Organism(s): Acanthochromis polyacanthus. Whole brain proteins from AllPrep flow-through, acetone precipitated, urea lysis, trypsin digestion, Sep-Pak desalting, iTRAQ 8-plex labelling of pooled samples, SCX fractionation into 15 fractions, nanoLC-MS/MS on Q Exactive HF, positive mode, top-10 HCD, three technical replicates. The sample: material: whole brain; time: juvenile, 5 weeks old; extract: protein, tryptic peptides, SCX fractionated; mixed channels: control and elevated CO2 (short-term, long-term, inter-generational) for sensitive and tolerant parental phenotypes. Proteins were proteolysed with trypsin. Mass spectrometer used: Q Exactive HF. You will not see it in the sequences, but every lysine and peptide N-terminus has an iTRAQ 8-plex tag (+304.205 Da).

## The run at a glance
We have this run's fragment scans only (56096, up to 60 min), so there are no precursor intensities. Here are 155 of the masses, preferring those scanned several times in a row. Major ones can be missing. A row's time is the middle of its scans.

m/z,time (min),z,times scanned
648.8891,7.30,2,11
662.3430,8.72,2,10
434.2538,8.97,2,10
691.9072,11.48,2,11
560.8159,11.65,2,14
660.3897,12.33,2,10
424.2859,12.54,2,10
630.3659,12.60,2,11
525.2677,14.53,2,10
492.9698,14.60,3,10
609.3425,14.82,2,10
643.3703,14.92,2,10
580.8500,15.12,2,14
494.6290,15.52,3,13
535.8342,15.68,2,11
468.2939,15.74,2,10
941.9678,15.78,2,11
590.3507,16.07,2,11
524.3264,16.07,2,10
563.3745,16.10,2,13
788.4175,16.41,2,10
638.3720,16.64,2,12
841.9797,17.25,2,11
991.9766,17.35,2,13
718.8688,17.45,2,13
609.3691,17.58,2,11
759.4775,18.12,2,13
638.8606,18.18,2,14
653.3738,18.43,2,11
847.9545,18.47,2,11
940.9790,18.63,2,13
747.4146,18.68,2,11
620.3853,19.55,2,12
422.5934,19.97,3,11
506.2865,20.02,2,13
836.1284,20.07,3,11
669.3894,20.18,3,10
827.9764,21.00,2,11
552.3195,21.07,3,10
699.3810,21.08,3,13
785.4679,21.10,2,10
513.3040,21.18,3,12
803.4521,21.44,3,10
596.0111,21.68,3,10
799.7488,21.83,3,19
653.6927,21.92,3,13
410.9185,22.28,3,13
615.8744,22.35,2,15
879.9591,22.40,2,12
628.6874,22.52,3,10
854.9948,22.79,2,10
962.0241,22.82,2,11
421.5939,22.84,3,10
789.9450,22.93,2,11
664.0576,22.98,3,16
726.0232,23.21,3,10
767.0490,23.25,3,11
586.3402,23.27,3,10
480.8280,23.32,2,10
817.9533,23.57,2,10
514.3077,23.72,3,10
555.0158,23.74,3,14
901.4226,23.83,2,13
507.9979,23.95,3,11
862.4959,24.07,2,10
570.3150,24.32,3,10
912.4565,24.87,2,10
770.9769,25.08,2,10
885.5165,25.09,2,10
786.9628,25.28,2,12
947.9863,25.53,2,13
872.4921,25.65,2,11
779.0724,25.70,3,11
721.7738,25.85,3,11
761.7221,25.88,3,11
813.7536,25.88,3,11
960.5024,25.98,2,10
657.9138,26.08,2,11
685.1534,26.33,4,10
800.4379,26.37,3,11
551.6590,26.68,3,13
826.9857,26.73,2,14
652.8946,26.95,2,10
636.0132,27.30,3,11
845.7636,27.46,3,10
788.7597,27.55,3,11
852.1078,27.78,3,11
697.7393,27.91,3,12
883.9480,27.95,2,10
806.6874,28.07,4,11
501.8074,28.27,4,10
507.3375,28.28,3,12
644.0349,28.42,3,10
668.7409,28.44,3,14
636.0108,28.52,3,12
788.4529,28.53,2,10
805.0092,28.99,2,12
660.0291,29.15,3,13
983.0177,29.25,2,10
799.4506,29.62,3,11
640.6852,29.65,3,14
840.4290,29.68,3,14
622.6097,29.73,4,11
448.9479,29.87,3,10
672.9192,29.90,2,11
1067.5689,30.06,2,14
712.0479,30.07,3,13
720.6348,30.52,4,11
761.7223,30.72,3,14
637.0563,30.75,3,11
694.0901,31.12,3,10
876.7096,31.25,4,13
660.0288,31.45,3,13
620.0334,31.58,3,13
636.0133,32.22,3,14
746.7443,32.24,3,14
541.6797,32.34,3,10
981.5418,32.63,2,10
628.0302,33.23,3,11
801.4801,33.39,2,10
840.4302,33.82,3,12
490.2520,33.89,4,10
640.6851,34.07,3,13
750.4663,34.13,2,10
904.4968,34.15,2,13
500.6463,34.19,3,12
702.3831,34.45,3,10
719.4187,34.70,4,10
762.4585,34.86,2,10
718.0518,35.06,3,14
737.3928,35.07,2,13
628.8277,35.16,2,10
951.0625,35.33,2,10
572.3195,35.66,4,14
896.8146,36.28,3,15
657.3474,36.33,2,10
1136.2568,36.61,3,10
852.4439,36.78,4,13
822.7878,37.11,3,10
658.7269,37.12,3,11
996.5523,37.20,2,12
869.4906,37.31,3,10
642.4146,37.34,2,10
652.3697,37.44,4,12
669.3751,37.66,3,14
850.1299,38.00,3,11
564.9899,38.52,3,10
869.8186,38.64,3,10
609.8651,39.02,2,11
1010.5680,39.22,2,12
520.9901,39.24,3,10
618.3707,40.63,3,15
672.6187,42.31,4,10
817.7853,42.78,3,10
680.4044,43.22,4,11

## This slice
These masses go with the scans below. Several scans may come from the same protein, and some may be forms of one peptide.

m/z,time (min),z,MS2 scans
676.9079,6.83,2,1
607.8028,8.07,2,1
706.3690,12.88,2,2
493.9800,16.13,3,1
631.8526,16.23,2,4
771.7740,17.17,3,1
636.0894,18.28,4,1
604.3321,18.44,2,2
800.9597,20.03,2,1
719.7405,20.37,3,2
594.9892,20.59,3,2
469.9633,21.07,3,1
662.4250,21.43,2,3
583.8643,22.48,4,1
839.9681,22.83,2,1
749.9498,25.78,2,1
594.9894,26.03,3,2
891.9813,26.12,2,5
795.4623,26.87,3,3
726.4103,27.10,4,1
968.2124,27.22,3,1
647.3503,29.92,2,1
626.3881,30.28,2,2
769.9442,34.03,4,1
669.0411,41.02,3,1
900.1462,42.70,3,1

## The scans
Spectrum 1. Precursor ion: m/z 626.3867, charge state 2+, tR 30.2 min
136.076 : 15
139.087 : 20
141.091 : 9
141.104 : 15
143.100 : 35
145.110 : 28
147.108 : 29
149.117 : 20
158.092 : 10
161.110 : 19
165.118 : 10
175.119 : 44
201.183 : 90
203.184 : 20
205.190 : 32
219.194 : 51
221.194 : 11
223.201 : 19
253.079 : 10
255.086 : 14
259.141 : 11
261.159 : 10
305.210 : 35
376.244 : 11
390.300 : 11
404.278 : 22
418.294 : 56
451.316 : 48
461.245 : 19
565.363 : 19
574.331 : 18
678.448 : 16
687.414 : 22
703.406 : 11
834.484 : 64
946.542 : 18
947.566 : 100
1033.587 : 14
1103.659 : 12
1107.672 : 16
Top candidate: LFLIGQTR (0.99)
Annotated peaks: 158.092 = y1-NH3 | 175.119 = y1 | 259.141 = y2-NH3 | 305.210 = intact tag | 390.300 = a1 | 418.294 = b1 | 461.245 = y4 | 565.363 = b2 | 574.331 = y5 | 678.448 = b3 | 687.414 = y6 | 834.484 = y7

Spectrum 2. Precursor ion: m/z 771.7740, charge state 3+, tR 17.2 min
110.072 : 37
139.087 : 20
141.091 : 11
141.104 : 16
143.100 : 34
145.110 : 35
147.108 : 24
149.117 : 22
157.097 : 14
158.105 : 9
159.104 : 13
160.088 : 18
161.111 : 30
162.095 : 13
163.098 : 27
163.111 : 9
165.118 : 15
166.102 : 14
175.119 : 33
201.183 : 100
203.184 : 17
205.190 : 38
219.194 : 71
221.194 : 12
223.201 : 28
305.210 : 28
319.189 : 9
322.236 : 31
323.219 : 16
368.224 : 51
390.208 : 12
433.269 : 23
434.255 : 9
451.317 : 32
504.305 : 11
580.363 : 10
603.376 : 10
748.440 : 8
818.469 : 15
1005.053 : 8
Top candidate: QAVTNPQNTLYATKR (0.90)
Annotated peaks: 175.119 = y1 | 305.210 = intact tag | 433.269 = b1 | 504.305 = b2 | 603.376 = b3 | 748.440 = y10 2+ | 818.469 = b5

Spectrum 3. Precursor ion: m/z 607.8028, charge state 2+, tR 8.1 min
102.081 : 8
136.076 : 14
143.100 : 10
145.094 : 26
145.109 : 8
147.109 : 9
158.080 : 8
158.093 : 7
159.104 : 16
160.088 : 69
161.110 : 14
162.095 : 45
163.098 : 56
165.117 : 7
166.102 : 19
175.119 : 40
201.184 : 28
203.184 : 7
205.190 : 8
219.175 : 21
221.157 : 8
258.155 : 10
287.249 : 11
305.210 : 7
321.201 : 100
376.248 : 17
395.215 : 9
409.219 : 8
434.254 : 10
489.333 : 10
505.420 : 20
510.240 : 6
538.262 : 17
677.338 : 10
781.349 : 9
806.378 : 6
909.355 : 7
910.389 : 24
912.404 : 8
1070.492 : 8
Top candidate: EQDEAYR (0.99)
Annotated peaks: 136.076 = Imm-Y | 158.093 = y1-NH3 | 175.119 = y1 | 305.210 = intact tag | 409.219 = y3 | 434.254 = b1 | 538.262 = y4 | 677.338 = b3 | 781.349 = y6 | 806.378 = b4

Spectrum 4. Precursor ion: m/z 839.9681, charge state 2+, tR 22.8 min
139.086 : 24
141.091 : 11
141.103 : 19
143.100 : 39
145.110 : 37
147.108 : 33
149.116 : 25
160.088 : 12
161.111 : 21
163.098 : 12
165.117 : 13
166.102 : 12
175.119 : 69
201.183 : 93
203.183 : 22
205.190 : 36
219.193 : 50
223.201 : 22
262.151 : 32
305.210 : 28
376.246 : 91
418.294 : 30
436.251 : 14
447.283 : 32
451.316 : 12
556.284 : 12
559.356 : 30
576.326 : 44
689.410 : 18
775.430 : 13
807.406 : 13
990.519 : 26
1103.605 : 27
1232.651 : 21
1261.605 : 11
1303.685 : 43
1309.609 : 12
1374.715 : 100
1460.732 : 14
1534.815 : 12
Top candidate: AAELSQSEGTIIR (0.99)
Annotated peaks: 175.119 = y1 | 305.210 = intact tag | 376.246 = b1 | 447.283 = b2 | 559.356 = y5 | 576.326 = b3 | 689.410 = b4 | 775.430 = y7 | 990.519 = y9 | 1103.605 = y10 | 1232.651 = y11 | 1261.605 = b10-NH3 | 1303.685 = y12 | 1374.715 = b11-NH3

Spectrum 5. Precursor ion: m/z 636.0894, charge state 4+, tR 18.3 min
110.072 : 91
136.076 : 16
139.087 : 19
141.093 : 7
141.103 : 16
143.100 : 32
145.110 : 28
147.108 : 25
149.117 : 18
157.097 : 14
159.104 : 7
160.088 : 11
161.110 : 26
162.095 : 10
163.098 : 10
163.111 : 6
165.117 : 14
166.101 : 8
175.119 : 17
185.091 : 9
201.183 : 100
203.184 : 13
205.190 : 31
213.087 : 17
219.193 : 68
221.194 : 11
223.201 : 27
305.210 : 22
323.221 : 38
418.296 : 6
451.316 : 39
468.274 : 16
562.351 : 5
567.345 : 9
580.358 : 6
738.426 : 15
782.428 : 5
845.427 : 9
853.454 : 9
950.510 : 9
Top candidate: unassigned

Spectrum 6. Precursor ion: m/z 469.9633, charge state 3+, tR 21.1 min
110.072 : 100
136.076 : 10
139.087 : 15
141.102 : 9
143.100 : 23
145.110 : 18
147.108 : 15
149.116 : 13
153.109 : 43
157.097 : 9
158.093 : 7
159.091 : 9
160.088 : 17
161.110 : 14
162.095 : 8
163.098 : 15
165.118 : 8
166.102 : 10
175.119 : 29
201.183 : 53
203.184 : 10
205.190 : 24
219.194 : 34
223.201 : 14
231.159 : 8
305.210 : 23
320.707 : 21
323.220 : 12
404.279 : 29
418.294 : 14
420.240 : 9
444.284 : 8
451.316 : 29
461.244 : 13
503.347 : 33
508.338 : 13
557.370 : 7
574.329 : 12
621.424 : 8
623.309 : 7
Against scan 1, this peptide measures about 156.11 Da heavier. Recurring here: scan 1's y1, y4 and y5.
Top candidate: RLFLIGQTR (0.90)
Annotated peaks: 158.093 = y1-NH3 | 175.119 = y1 | 231.159 = b1 2+ | 305.210 = intact tag | 461.244 = y4 | 557.370 = b2-NH3 | 574.329 = y5

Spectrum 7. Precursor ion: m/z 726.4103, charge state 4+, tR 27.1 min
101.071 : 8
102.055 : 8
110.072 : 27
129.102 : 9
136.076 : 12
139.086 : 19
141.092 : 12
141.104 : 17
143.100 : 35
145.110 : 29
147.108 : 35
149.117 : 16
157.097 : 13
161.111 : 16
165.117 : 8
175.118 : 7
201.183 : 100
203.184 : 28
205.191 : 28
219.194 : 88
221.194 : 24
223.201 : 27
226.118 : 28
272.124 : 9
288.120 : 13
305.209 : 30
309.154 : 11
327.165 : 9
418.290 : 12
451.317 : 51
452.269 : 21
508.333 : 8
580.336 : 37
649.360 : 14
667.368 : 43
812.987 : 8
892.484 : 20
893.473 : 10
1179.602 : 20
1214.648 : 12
Top candidate: FQSPQTEGVAAVEEEIKK (0.90)
Annotated peaks: 101.071 = Imm-Q | 102.055 = Imm-E | 288.120 = int(TEG) | 305.209 = intact tag | 309.154 = int(PQT-H2O) | 327.165 = int(PQT) | 451.317 = y1 | 580.336 = b2 | 649.360 = b3-H2O | 667.368 = b3 | 812.987 = y9 2+ | 892.484 = b5 | 1179.602 = b8

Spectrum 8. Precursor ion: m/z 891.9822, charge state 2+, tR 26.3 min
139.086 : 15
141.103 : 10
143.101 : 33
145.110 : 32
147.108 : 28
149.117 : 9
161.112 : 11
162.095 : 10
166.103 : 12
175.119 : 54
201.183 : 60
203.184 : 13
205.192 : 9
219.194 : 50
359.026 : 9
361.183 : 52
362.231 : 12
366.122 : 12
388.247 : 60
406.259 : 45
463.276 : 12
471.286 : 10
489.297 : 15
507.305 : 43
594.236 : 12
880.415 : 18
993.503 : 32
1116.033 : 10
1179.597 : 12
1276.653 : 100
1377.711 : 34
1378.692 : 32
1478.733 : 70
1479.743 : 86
Top candidate: TTPSVIAFTAEGER (0.99)
Annotated peaks: 175.119 = y1 | 361.183 = y3 | 406.259 = b1 | 489.297 = b2-H2O | 507.305 = b2 | 880.415 = y8 | 993.503 = y9 | 1179.597 = y11 | 1276.653 = y12 | 1377.711 = y13

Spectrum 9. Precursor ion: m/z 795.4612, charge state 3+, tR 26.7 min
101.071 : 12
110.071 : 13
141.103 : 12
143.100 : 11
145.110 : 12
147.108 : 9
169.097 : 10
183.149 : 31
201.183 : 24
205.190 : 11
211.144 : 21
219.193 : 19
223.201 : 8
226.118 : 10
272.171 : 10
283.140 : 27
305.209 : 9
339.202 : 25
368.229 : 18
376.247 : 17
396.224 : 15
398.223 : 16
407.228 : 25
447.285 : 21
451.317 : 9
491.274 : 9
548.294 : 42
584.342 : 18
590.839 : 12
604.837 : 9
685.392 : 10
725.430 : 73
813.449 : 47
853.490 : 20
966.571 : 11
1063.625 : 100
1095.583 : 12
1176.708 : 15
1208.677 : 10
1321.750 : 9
Top candidate: AAHTQPAGGILPIQPAALTPR (0.99)
Annotated peaks: 101.071 = Imm-Q | 110.071 = Imm-H | 141.103 = int(PA-CO) | 169.097 = int(PA) | 183.149 = int(LP-CO) | 211.144 = int(LP) | 226.118 = int(QP) | 272.171 = y2 | 283.140 = int(PAGG) | 339.202 = int(PIQ) | 376.247 = b1 | 396.224 = int(PAGGI) | 398.223 = b5-H2O 2+ | 407.228 = b5 2+ | 447.285 = b2 | 491.274 = b7 2+ | 548.294 = b9 2+ | 584.342 = b3 | 604.837 = b10 2+ | 685.392 = b4 | 725.430 = y7 | 813.449 = b5 | 853.490 = y8 | 966.571 = y9 | 1063.625 = y10 | 1095.583 = b9 | 1176.708 = y11 | 1208.677 = b10 | 1321.750 = b11

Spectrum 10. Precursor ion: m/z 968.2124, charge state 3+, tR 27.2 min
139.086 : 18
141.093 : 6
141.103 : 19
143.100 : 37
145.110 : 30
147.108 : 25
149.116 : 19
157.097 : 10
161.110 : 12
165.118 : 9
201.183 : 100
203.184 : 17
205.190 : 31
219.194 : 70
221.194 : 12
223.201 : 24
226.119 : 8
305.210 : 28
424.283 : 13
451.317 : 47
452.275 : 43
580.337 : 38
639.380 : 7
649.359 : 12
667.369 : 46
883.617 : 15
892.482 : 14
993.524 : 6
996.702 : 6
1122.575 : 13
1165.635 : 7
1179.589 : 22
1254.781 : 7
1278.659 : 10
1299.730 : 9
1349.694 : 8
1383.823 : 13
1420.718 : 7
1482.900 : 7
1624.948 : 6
Same neutral mass as scan 7, in a different charge state and at about the same time. The peaks in common include that scan's b2, b3, b5, b8 and y1.
Top candidate: FQSPQTEGVAAVEEEIKK (0.99)
Annotated peaks: 157.097 = int(GV) | 226.119 = int(PQ) | 305.210 = intact tag | 424.283 = a1 | 451.317 = y1 | 452.275 = b1 | 580.337 = b2 | 639.380 = a3 | 649.359 = b3-H2O | 667.369 = b3 | 883.617 = y2 | 892.482 = b5 | 993.524 = b6 | 996.702 = y3 | 1122.575 = b7 | 1179.589 = b8 | 1254.781 = y5 | 1278.659 = b9 | 1349.694 = b10 | 1383.823 = y6 | 1420.718 = b11 | 1482.900 = y7 | 1624.948 = y9

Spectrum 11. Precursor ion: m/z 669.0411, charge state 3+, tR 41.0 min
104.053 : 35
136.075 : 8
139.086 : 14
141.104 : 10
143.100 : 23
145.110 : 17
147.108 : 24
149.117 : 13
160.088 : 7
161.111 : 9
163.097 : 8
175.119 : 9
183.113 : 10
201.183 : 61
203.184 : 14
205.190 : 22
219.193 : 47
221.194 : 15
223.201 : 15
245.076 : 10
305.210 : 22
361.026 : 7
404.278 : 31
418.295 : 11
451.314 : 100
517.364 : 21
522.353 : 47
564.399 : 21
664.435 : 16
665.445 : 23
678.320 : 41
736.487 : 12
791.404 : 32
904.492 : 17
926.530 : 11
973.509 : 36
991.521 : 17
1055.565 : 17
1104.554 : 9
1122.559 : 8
Top candidate: EEDILAM(+15.99)FATIK (0.99)
Annotated peaks: 104.053 = Imm-M | 305.210 = intact tag | 451.314 = y1 | 564.399 = y2 | 665.445 = y3 | 678.320 = b3 | 736.487 = y4 | 791.404 = b4 | 904.492 = b5 | 1104.554 = b7-H2O | 1122.559 = b7

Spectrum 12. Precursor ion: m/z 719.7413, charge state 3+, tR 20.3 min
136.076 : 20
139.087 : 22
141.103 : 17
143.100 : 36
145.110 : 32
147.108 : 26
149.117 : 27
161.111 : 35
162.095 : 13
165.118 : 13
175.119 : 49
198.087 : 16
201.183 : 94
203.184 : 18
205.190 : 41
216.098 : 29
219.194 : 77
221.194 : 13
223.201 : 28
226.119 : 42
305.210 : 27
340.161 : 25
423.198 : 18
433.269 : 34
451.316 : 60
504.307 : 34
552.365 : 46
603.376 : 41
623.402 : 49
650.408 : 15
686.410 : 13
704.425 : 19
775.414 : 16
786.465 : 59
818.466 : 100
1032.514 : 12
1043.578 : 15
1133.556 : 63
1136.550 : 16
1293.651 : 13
Compared with scan 2, this peptide measures about 156.10 Da lighter. Recurring here: scan 2's b1, b2, b3 and b5.
Top candidate: QAVTNPQNTLYATK (0.99)
Annotated peaks: 136.076 = Imm-Y | 305.210 = intact tag | 340.161 = int(NPQ) | 433.269 = b1 | 451.316 = y1 | 504.307 = b2 | 552.365 = y2 | 603.376 = b3 | 623.402 = y3 | 686.410 = b4-H2O | 704.425 = b4 | 786.465 = y4 | 818.466 = b5 | 1043.578 = b7

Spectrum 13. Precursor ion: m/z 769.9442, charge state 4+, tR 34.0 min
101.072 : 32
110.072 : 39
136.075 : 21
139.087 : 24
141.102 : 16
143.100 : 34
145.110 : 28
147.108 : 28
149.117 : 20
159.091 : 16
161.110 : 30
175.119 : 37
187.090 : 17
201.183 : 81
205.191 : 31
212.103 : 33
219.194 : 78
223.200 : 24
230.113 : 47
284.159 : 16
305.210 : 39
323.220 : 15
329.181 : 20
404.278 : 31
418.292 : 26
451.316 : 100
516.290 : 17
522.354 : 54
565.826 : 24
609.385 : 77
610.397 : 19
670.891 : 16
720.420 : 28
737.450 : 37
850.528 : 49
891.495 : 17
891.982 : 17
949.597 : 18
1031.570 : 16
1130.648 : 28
Top candidate: VALRGDDVPLTEQTVTQVLQSAK (0.90)
Annotated peaks: 101.072 = Imm-Q | 212.103 = int(QT-H2O) | 230.113 = int(QT) | 305.210 = intact tag | 329.181 = int(QTV) | 404.278 = b1 | 451.316 = y1 | 516.290 = b7 2+ | 522.354 = y2 | 565.826 = b8 2+ | 609.385 = y3 | 670.891 = b10 2+ | 720.420 = y4-NH3 | 737.450 = y4 | 850.528 = y5 | 891.495 = b14-H2O 2+ | 891.982 = b14-NH3 2+ | 949.597 = y6 | 1031.570 = b7 | 1130.648 = b8

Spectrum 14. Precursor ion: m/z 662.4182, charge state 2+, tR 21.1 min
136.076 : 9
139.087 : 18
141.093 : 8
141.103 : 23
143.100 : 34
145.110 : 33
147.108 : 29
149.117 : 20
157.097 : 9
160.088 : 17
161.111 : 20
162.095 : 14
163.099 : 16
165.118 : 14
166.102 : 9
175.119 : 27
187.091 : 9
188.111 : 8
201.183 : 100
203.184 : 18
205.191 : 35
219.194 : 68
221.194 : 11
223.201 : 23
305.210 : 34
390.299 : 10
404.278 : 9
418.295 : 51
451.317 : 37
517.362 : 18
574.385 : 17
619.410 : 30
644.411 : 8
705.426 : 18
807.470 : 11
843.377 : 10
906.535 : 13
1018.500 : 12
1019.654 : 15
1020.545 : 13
Top candidate: LVGMPAK (0.99)
Annotated peaks: 305.210 = intact tag | 390.299 = a1 | 418.295 = b1 | 451.317 = y1 | 517.362 = b2 | 574.385 = b3 | 619.410 = y3 | 705.426 = b4 | 807.470 = y5 | 906.535 = y6

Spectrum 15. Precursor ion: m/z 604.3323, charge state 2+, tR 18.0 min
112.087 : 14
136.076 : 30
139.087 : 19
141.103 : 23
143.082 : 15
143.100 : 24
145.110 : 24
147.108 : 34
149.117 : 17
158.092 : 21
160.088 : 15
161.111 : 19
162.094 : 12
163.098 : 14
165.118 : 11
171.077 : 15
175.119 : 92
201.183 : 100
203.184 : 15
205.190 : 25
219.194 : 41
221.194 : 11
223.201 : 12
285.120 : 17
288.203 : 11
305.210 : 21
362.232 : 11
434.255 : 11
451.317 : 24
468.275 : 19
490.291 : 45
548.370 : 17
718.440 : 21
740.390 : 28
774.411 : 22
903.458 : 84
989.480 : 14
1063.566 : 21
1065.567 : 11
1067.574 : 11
Top candidate: YTTLSYR (0.90)
Annotated peaks: 112.087 = Imm-R-NH3 | 136.076 = Imm-Y | 158.092 = y1-NH3 | 175.119 = y1 | 305.210 = intact tag | 468.275 = b1 | 740.390 = y6

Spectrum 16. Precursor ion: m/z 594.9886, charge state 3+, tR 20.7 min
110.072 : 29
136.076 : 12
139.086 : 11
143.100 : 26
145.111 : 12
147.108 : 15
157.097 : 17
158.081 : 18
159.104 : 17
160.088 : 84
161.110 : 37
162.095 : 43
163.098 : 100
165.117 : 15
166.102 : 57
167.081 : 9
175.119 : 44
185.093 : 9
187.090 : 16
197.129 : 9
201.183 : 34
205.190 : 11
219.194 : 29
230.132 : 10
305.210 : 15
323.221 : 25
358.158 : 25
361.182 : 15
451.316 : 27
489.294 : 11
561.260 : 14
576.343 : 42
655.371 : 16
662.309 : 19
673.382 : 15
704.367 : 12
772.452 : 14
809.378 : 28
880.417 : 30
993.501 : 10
The same neutral mass as scan 8, in a different charge state, but 6 min earlier. The peaks in common include scan 8's y1, y3, y8 and y9.
Top candidate: TTPSVIAFTAEGER (0.99)
Annotated peaks: 175.119 = y1 | 305.210 = intact tag | 361.182 = y3 | 489.294 = b2-H2O | 561.260 = y5 | 662.309 = y6 | 673.382 = b4-H2O | 772.452 = b5-H2O | 809.378 = y7 | 880.417 = y8 | 993.501 = y9

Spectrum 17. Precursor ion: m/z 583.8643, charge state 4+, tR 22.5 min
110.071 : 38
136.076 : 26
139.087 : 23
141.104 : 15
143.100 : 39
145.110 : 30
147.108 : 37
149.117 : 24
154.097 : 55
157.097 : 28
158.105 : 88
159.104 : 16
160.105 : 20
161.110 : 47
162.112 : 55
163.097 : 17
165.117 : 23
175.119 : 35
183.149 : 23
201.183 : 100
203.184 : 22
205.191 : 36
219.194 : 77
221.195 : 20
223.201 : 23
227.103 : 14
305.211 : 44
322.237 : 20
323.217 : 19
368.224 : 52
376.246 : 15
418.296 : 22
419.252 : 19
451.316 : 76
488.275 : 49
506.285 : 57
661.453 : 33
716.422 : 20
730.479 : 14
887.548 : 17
Top candidate: NSPIPSKLPEPIK (0.99)
Annotated peaks: 305.211 = intact tag | 419.252 = b1 | 451.316 = y1 | 488.275 = b2-H2O | 506.285 = b2 | 661.453 = y3 | 716.422 = b4 | 887.548 = y5

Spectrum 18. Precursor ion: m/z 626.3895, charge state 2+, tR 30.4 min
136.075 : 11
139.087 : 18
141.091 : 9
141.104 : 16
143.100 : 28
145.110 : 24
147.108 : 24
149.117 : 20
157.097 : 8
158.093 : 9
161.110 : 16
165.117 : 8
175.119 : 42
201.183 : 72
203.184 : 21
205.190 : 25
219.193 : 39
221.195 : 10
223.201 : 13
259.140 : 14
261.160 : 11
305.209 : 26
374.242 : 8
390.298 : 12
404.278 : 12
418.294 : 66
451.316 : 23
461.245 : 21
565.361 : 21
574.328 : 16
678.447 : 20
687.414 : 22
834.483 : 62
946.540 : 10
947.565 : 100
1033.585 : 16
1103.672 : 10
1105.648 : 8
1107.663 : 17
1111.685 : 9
Same precursor as scan 1 and at about the same time. The peaks in common include that scan's b1, b2, b3, y1, y4, y5, y6 and y7.
Top candidate: LFLIGQTR (0.99)
Annotated peaks: 158.093 = y1-NH3 | 175.119 = y1 | 259.140 = y2-NH3 | 305.209 = intact tag | 374.242 = int(FLI) | 390.298 = a1 | 418.294 = b1 | 461.245 = y4 | 565.361 = b2 | 574.328 = y5 | 678.447 = b3 | 687.414 = y6 | 834.483 = y7

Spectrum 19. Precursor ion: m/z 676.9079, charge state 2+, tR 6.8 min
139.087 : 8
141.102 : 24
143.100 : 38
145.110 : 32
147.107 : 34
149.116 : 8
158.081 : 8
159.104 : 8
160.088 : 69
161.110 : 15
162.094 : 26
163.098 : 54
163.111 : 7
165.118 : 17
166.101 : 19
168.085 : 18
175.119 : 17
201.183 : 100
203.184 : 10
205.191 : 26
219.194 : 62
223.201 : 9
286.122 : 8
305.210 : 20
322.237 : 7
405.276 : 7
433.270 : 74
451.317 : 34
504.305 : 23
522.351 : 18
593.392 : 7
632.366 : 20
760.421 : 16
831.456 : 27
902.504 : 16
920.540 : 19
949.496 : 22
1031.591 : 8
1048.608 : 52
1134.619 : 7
Top candidate: QAQQAAK (0.99)
Annotated peaks: 305.210 = intact tag | 405.276 = a1 | 433.270 = b1 | 451.317 = y1 | 504.305 = b2 | 522.351 = y2 | 593.392 = y3 | 632.366 = b3 | 760.421 = b4 | 831.456 = b5 | 902.504 = b6 | 920.540 = y6

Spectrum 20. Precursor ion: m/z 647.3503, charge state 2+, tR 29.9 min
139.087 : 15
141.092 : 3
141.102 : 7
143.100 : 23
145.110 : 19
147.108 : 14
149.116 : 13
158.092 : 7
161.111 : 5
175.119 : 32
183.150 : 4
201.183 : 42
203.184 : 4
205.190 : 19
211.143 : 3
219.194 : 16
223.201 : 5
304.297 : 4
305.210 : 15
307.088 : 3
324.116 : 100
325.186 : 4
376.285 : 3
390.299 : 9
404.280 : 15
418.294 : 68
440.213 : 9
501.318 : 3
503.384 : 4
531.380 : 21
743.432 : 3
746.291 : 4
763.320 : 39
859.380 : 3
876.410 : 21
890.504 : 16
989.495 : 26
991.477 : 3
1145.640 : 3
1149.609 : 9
Top candidate: not identified

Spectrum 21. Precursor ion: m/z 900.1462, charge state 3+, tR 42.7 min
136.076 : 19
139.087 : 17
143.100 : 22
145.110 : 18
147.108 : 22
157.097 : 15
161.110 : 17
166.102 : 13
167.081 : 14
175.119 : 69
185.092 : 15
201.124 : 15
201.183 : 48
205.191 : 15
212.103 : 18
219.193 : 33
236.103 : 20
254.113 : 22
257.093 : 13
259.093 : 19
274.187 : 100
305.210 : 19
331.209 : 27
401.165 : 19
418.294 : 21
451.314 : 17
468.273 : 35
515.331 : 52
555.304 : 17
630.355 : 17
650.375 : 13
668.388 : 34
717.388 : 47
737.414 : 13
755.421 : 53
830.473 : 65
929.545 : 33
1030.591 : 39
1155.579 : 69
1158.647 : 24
Top candidate: YSISPTSDPSSLQTVLSDALGVR selected as M+1 (0.99)
Annotated peaks: 136.076 = Imm-Y | 157.097 = int(GV) | 167.081 = int(SP-H2O) | 175.119 = y1 | 185.092 = int(SP) | 201.124 = int(SI) | 274.187 = y2 | 331.209 = y3 | 401.165 = int(PTSD) | 468.273 = b1 | 515.331 = y5 | 555.304 = b2 | 630.355 = y6 | 650.375 = b3-H2O | 668.388 = b3 | 717.388 = y7 | 737.414 = b4-H2O | 755.421 = b4 | 830.473 = y8 | 929.545 = y9 | 1030.591 = y10 | 1155.579 = b8 | 1158.647 = y11

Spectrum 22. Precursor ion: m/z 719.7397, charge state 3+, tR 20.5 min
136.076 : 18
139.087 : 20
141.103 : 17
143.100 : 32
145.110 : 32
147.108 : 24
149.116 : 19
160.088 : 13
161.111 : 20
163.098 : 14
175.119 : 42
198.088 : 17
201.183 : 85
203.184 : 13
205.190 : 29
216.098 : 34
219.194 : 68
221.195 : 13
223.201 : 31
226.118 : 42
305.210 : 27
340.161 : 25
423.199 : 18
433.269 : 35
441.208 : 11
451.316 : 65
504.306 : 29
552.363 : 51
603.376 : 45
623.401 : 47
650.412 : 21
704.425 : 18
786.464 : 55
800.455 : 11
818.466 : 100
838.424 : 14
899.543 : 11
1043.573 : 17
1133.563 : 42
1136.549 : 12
Same precursor as scan 12 and at about the same time. The peaks in common include scan 12's b3, b4, b5, b7, y1, y2, y3 and y4.
Top candidate: QAVTNPQNTLYATK (0.99)
Annotated peaks: 136.076 = Imm-Y | 198.088 = int(TN-H2O) | 216.098 = int(TN) | 226.118 = int(PQ) | 305.210 = intact tag | 340.161 = int(NPQ) | 433.269 = b1 | 441.208 = int(TNPQ) | 451.316 = y1 | 504.306 = b2 | 552.363 = y2 | 603.376 = b3 | 623.401 = y3 | 704.425 = b4 | 786.464 = y4 | 800.455 = b5-H2O | 818.466 = b5 | 899.543 = y5 | 1043.573 = b7

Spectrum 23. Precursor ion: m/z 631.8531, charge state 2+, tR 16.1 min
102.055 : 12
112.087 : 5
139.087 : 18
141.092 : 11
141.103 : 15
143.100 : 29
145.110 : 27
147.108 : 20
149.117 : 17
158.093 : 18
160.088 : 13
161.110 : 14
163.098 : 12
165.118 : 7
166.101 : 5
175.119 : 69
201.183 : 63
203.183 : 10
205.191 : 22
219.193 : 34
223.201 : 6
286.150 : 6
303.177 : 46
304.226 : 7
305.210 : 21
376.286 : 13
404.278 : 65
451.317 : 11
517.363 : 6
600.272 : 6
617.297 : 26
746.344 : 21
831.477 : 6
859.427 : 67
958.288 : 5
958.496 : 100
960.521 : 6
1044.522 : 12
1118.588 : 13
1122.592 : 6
Top candidate: VLENAEGAR (0.99)
Annotated peaks: 102.055 = Imm-E | 112.087 = Imm-R-NH3 | 158.093 = y1-NH3 | 175.119 = y1 | 286.150 = y3-NH3 | 303.177 = y3 | 305.210 = intact tag | 376.286 = a1 | 404.278 = b1 | 517.363 = b2 | 600.272 = y6-NH3 | 617.297 = y6 | 746.344 = y7 | 831.477 = b5 | 859.427 = y8 | 960.521 = b6

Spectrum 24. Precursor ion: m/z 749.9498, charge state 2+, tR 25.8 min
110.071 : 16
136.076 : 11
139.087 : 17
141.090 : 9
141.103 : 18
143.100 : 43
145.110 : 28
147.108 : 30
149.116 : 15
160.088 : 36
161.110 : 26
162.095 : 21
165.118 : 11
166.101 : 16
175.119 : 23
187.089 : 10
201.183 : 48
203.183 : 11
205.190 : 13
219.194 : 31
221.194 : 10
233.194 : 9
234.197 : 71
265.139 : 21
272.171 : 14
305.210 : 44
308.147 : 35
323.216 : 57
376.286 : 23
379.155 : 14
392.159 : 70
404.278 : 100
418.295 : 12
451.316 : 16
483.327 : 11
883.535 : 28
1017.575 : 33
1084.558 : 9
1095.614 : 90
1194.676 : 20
Top candidate: VPDGATVALVPR (0.90)
Annotated peaks: 175.119 = y1 | 272.171 = y2 | 305.210 = intact tag | 376.286 = a1 | 404.278 = b1 | 483.327 = b2-H2O | 883.535 = y9 | 1095.614 = y11

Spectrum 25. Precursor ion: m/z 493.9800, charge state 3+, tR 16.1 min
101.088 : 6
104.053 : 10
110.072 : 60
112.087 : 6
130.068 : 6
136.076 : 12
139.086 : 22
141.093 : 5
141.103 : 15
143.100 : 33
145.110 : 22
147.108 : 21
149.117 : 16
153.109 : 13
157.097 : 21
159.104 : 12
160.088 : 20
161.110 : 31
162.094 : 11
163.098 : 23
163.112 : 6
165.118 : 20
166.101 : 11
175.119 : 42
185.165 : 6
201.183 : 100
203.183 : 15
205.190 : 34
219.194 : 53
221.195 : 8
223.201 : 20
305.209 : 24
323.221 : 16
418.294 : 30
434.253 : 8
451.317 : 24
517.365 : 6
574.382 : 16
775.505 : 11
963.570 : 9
Compared with scan 14, the neutral mass is about 156.10 Da heavier. Recurring here: scan 14's b1, b2 and b3. Moved by the same mass: scan 14's y3 to 775.505 (y4 here), y5 to 963.570 (y6 here).
Top candidate: LVGMPAKR (0.99)
Annotated peaks: 104.053 = Imm-M | 112.087 = Imm-R-NH3 | 175.119 = y1 | 305.209 = intact tag | 418.294 = b1 | 517.365 = b2 | 574.382 = b3 | 775.505 = y4 | 963.570 = y6

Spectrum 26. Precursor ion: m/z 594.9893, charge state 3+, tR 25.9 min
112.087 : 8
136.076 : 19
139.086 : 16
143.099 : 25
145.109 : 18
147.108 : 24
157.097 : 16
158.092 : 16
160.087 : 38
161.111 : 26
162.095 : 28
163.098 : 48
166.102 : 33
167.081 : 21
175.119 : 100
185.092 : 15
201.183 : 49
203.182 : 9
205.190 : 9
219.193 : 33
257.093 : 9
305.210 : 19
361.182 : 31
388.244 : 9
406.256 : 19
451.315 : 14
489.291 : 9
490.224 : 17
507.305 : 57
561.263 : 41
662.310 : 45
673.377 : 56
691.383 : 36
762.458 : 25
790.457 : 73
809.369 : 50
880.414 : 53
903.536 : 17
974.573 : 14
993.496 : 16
The same precursor as scan 16, but 5 min later. Shared peaks include that scan's y1, y3, y5, y6, y7, y8 and y9.
Top candidate: TTPSVIAFTAEGER (0.99)
Annotated peaks: 112.087 = Imm-R-NH3 | 157.097 = int(PS-CO) | 158.092 = y1-NH3 | 167.081 = int(PS-H2O) | 175.119 = y1 | 185.092 = int(PS) | 305.210 = intact tag | 361.182 = y3 | 406.256 = b1 | 489.291 = b2-H2O | 490.224 = y4 | 507.305 = b2 | 561.263 = y5 | 662.310 = y6 | 673.377 = b4-H2O | 691.383 = b4 | 762.458 = a5 | 790.457 = b5 | 809.369 = y7 | 880.414 = y8 | 903.536 = b6 | 974.573 = b7 | 993.496 = y9

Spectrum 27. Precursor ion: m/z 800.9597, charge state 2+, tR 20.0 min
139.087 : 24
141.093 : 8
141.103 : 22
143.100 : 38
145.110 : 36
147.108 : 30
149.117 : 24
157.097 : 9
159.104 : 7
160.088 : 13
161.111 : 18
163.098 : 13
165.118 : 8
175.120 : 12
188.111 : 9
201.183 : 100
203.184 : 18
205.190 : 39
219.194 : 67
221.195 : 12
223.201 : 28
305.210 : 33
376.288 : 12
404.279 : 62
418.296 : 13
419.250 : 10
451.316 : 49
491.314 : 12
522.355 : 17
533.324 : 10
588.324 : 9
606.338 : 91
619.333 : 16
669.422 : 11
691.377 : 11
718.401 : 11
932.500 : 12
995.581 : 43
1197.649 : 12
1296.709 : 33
Top candidate: VSDPTQFAK (0.99)
Annotated peaks: 305.210 = intact tag | 376.288 = a1 | 404.279 = b1 | 451.316 = y1 | 491.314 = b2 | 522.355 = y2 | 588.324 = b3-H2O | 606.338 = b3 | 669.422 = y3 | 932.500 = b6 | 995.581 = y6 | 1197.649 = y8

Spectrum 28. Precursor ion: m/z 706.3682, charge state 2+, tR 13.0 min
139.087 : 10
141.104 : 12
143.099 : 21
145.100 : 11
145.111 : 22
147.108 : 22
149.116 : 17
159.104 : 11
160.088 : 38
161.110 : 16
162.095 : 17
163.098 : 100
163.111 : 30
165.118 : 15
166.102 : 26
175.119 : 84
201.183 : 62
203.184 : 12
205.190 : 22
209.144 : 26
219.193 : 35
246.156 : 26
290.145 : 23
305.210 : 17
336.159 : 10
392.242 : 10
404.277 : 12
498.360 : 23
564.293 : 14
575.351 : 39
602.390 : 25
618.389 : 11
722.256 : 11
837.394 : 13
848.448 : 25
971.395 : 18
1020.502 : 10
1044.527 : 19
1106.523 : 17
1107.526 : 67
Top candidate: SGDASDSTVLR (0.90)
Annotated peaks: 175.119 = y1 | 392.242 = b1 | 564.293 = b3 | 575.351 = y5 | 837.394 = b6 | 848.448 = y8 | 1020.502 = y10 | 1106.523 = b9-H2O

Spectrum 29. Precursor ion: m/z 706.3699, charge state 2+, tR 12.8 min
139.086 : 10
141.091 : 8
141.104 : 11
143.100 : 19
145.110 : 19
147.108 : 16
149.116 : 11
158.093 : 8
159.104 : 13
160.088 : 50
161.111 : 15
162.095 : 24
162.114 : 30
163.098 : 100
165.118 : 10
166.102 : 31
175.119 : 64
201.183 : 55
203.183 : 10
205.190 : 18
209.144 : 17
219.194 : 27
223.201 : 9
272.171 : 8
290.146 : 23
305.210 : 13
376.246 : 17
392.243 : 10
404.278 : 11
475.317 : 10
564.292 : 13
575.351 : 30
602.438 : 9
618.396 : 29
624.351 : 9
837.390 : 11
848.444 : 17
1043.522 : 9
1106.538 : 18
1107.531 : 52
The same precursor as scan 28 and at about the same time. Shared peaks include scan 28's b1, b3, b6, y1, y5 and y8.
Top candidate: SGDASDSTVLR (0.90)
Annotated peaks: 158.093 = y1-NH3 | 175.119 = y1 | 305.210 = intact tag | 392.243 = b1 | 564.292 = b3 | 575.351 = y5 | 837.390 = b6 | 848.444 = y8

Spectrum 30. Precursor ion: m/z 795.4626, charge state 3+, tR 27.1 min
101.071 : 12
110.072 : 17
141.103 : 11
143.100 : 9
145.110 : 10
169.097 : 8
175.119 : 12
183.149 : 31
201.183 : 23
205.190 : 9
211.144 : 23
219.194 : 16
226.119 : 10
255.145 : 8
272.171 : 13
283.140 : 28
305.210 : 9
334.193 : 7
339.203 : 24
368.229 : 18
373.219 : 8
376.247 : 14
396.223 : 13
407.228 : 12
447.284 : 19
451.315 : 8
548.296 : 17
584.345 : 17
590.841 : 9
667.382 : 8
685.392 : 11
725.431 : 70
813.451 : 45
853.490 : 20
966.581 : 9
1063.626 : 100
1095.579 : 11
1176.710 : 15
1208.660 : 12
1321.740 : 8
The same precursor as scan 9 and at about the same time. The peaks in common include that scan's b10, b11, y2, y7, y8, y9, y10 and y11.
Top candidate: AAHTQPAGGILPIQPAALTPR (0.99)
Annotated peaks: 101.071 = Imm-Q | 110.072 = Imm-H | 141.103 = int(PA-CO) | 169.097 = int(PA) | 175.119 = y1 | 183.149 = int(LP-CO) | 211.144 = int(LP) | 226.119 = int(QP) | 255.145 = y2-NH3 | 272.171 = y2 | 283.140 = int(PAGG) | 305.210 = intact tag | 334.193 = b4-H2O 2+ | 339.203 = int(PIQ) | 373.219 = y3 | 376.247 = b1 | 396.223 = int(PAGGI) | 407.228 = b5 2+ | 447.284 = b2 | 548.296 = b9 2+ | 584.345 = b3 | 667.382 = b4-H2O | 685.392 = b4 | 725.431 = y7 | 813.451 = b5 | 853.490 = y8 | 966.581 = y9 | 1063.626 = y10 | 1095.579 = b9 | 1176.710 = y11 | 1208.660 = b10 | 1321.740 = b11

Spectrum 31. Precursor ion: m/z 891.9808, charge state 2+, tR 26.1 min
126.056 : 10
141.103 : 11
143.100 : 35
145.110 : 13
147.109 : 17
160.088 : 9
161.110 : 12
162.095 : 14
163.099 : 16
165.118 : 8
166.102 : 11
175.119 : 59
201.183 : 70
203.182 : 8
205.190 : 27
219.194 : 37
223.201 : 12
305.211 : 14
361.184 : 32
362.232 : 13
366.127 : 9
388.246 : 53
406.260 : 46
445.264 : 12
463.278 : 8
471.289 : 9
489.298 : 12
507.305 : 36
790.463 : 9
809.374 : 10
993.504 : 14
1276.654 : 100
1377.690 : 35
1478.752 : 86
The same neutral mass as scan 26, in a different charge state and at about the same time. The peaks in common include scan 26's b1, b2, b5, y1, y3, y7 and y9.
Top candidate: TTPSVIAFTAEGER (0.90)
Annotated peaks: 175.119 = y1 | 305.211 = intact tag | 361.184 = y3 | 406.260 = b1 | 489.298 = b2-H2O | 507.305 = b2 | 790.463 = b5 | 809.374 = y7 | 993.504 = y9 | 1276.654 = y12 | 1377.690 = y13

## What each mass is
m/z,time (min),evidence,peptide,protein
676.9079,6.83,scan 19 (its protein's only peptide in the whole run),QAQQAAK,Enhancer of rudimentary homolog (A0A3Q1EHN3) (rests on one peptide)
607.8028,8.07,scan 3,EQDEAYR,Fas (TNFRSF6) associated factor 1 (A0A3Q1FLB1)
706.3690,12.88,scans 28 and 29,SGDASDSTVLR,Fas (TNFRSF6) associated factor 1 (A0A3Q1FLB1)
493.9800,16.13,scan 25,LVGMPAKR,"Stress-70 protein, mitochondrial-like (A0A3Q1FJP5)"
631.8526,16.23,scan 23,VLENAEGAR,"Stress-70 protein, mitochondrial-like (A0A3Q1FJP5)"
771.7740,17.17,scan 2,QAVTNPQNTLYATKR,"Stress-70 protein, mitochondrial-like (A0A3Q1FJP5)"
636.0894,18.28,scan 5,unlabelled,-
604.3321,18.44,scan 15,YTTLSYR,non-specific serine/threonine protein kinase (A0A3Q1H2W1)
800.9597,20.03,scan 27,VSDPTQFAK,Uncharacterized LOC110964502 (A0A3Q1FUM5)
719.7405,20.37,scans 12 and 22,QAVTNPQNTLYATK,"Stress-70 protein, mitochondrial-like (A0A3Q1FJP5)"
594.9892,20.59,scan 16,TTPSVIAFTAEGER,"Stress-70 protein, mitochondrial-like (A0A3Q1FJP5)"
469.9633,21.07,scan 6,RLFLIGQTR,Uncharacterized LOC110964502 (A0A3Q1FUM5)
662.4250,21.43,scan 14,LVGMPAK,"Stress-70 protein, mitochondrial-like (A0A3Q1FJP5)"
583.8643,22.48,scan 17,NSPIPSKLPEPIK,non-specific serine/threonine protein kinase (A0A3Q1H2W1)
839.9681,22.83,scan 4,AAELSQSEGTIIR,Uncharacterized LOC110964502 (A0A3Q1FUM5)
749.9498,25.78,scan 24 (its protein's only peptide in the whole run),VPDGATVALVPR,Plexin-B1 (A0A3Q1FH10) (rests on one peptide)
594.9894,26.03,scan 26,TTPSVIAFTAEGER,"Stress-70 protein, mitochondrial-like (A0A3Q1FJP5)"
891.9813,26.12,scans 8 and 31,TTPSVIAFTAEGER,"Stress-70 protein, mitochondrial-like (A0A3Q1FJP5)"
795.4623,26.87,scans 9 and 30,AAHTQPAGGILPIQPAALTPR,non-specific serine/threonine protein kinase (A0A3Q1H2W1)
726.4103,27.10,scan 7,FQSPQTEGVAAVEEEIKK,non-specific serine/threonine protein kinase (A0A3Q1H2W1)
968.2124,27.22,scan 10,FQSPQTEGVAAVEEEIKK,non-specific serine/threonine protein kinase (A0A3Q1H2W1)
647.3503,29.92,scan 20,unlabelled,-
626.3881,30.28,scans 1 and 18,LFLIGQTR,Uncharacterized LOC110964502 (A0A3Q1FUM5)
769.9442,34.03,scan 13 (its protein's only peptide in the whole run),VALRGDDVPLTEQTVTQVLQSAK,Coatomer subunit zeta (A0A3Q1FEK6) (rests on one peptide)
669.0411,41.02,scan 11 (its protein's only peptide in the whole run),EEDILAM(+15.99)FATIK,Dehydrogenase/reductase SDR family member 11-like (A0A3Q1EKD7) (rests on one peptide)
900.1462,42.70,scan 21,YSISPTSDPSSLQTVLSDALGVR selected as M+1,Uncharacterized LOC110964502 (A0A3Q1FUM5)

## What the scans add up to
- Scans 1, 4, 6, 18, 21 and 27: 5 peptides of Uncharacterized LOC110964502 (A0A3Q1FUM5). These scans cover residues 76-84, 86-98, 139-161 and 169-177 of its 239 residues.
- Scans 2, 8, 12, 14, 16, 22, 23, 25, 26 and 31: 6 peptides of Stress-70 protein, mitochondrial-like (A0A3Q1FJP5). These scans cover residues 77-122 of its 137 residues.
- Scans 3, 28 and 29: 2 peptides of Fas (TNFRSF6) associated factor 1 (A0A3Q1FLB1). These scans cover residues 57-67 and 390-396 of its 513 residues.
- Scans 7, 9, 10, 15, 17 and 30: 4 peptides of non-specific serine/threonine protein kinase (A0A3Q1H2W1). These scans cover residues 202-226, 326-338 and 373-393 of its 495 residues.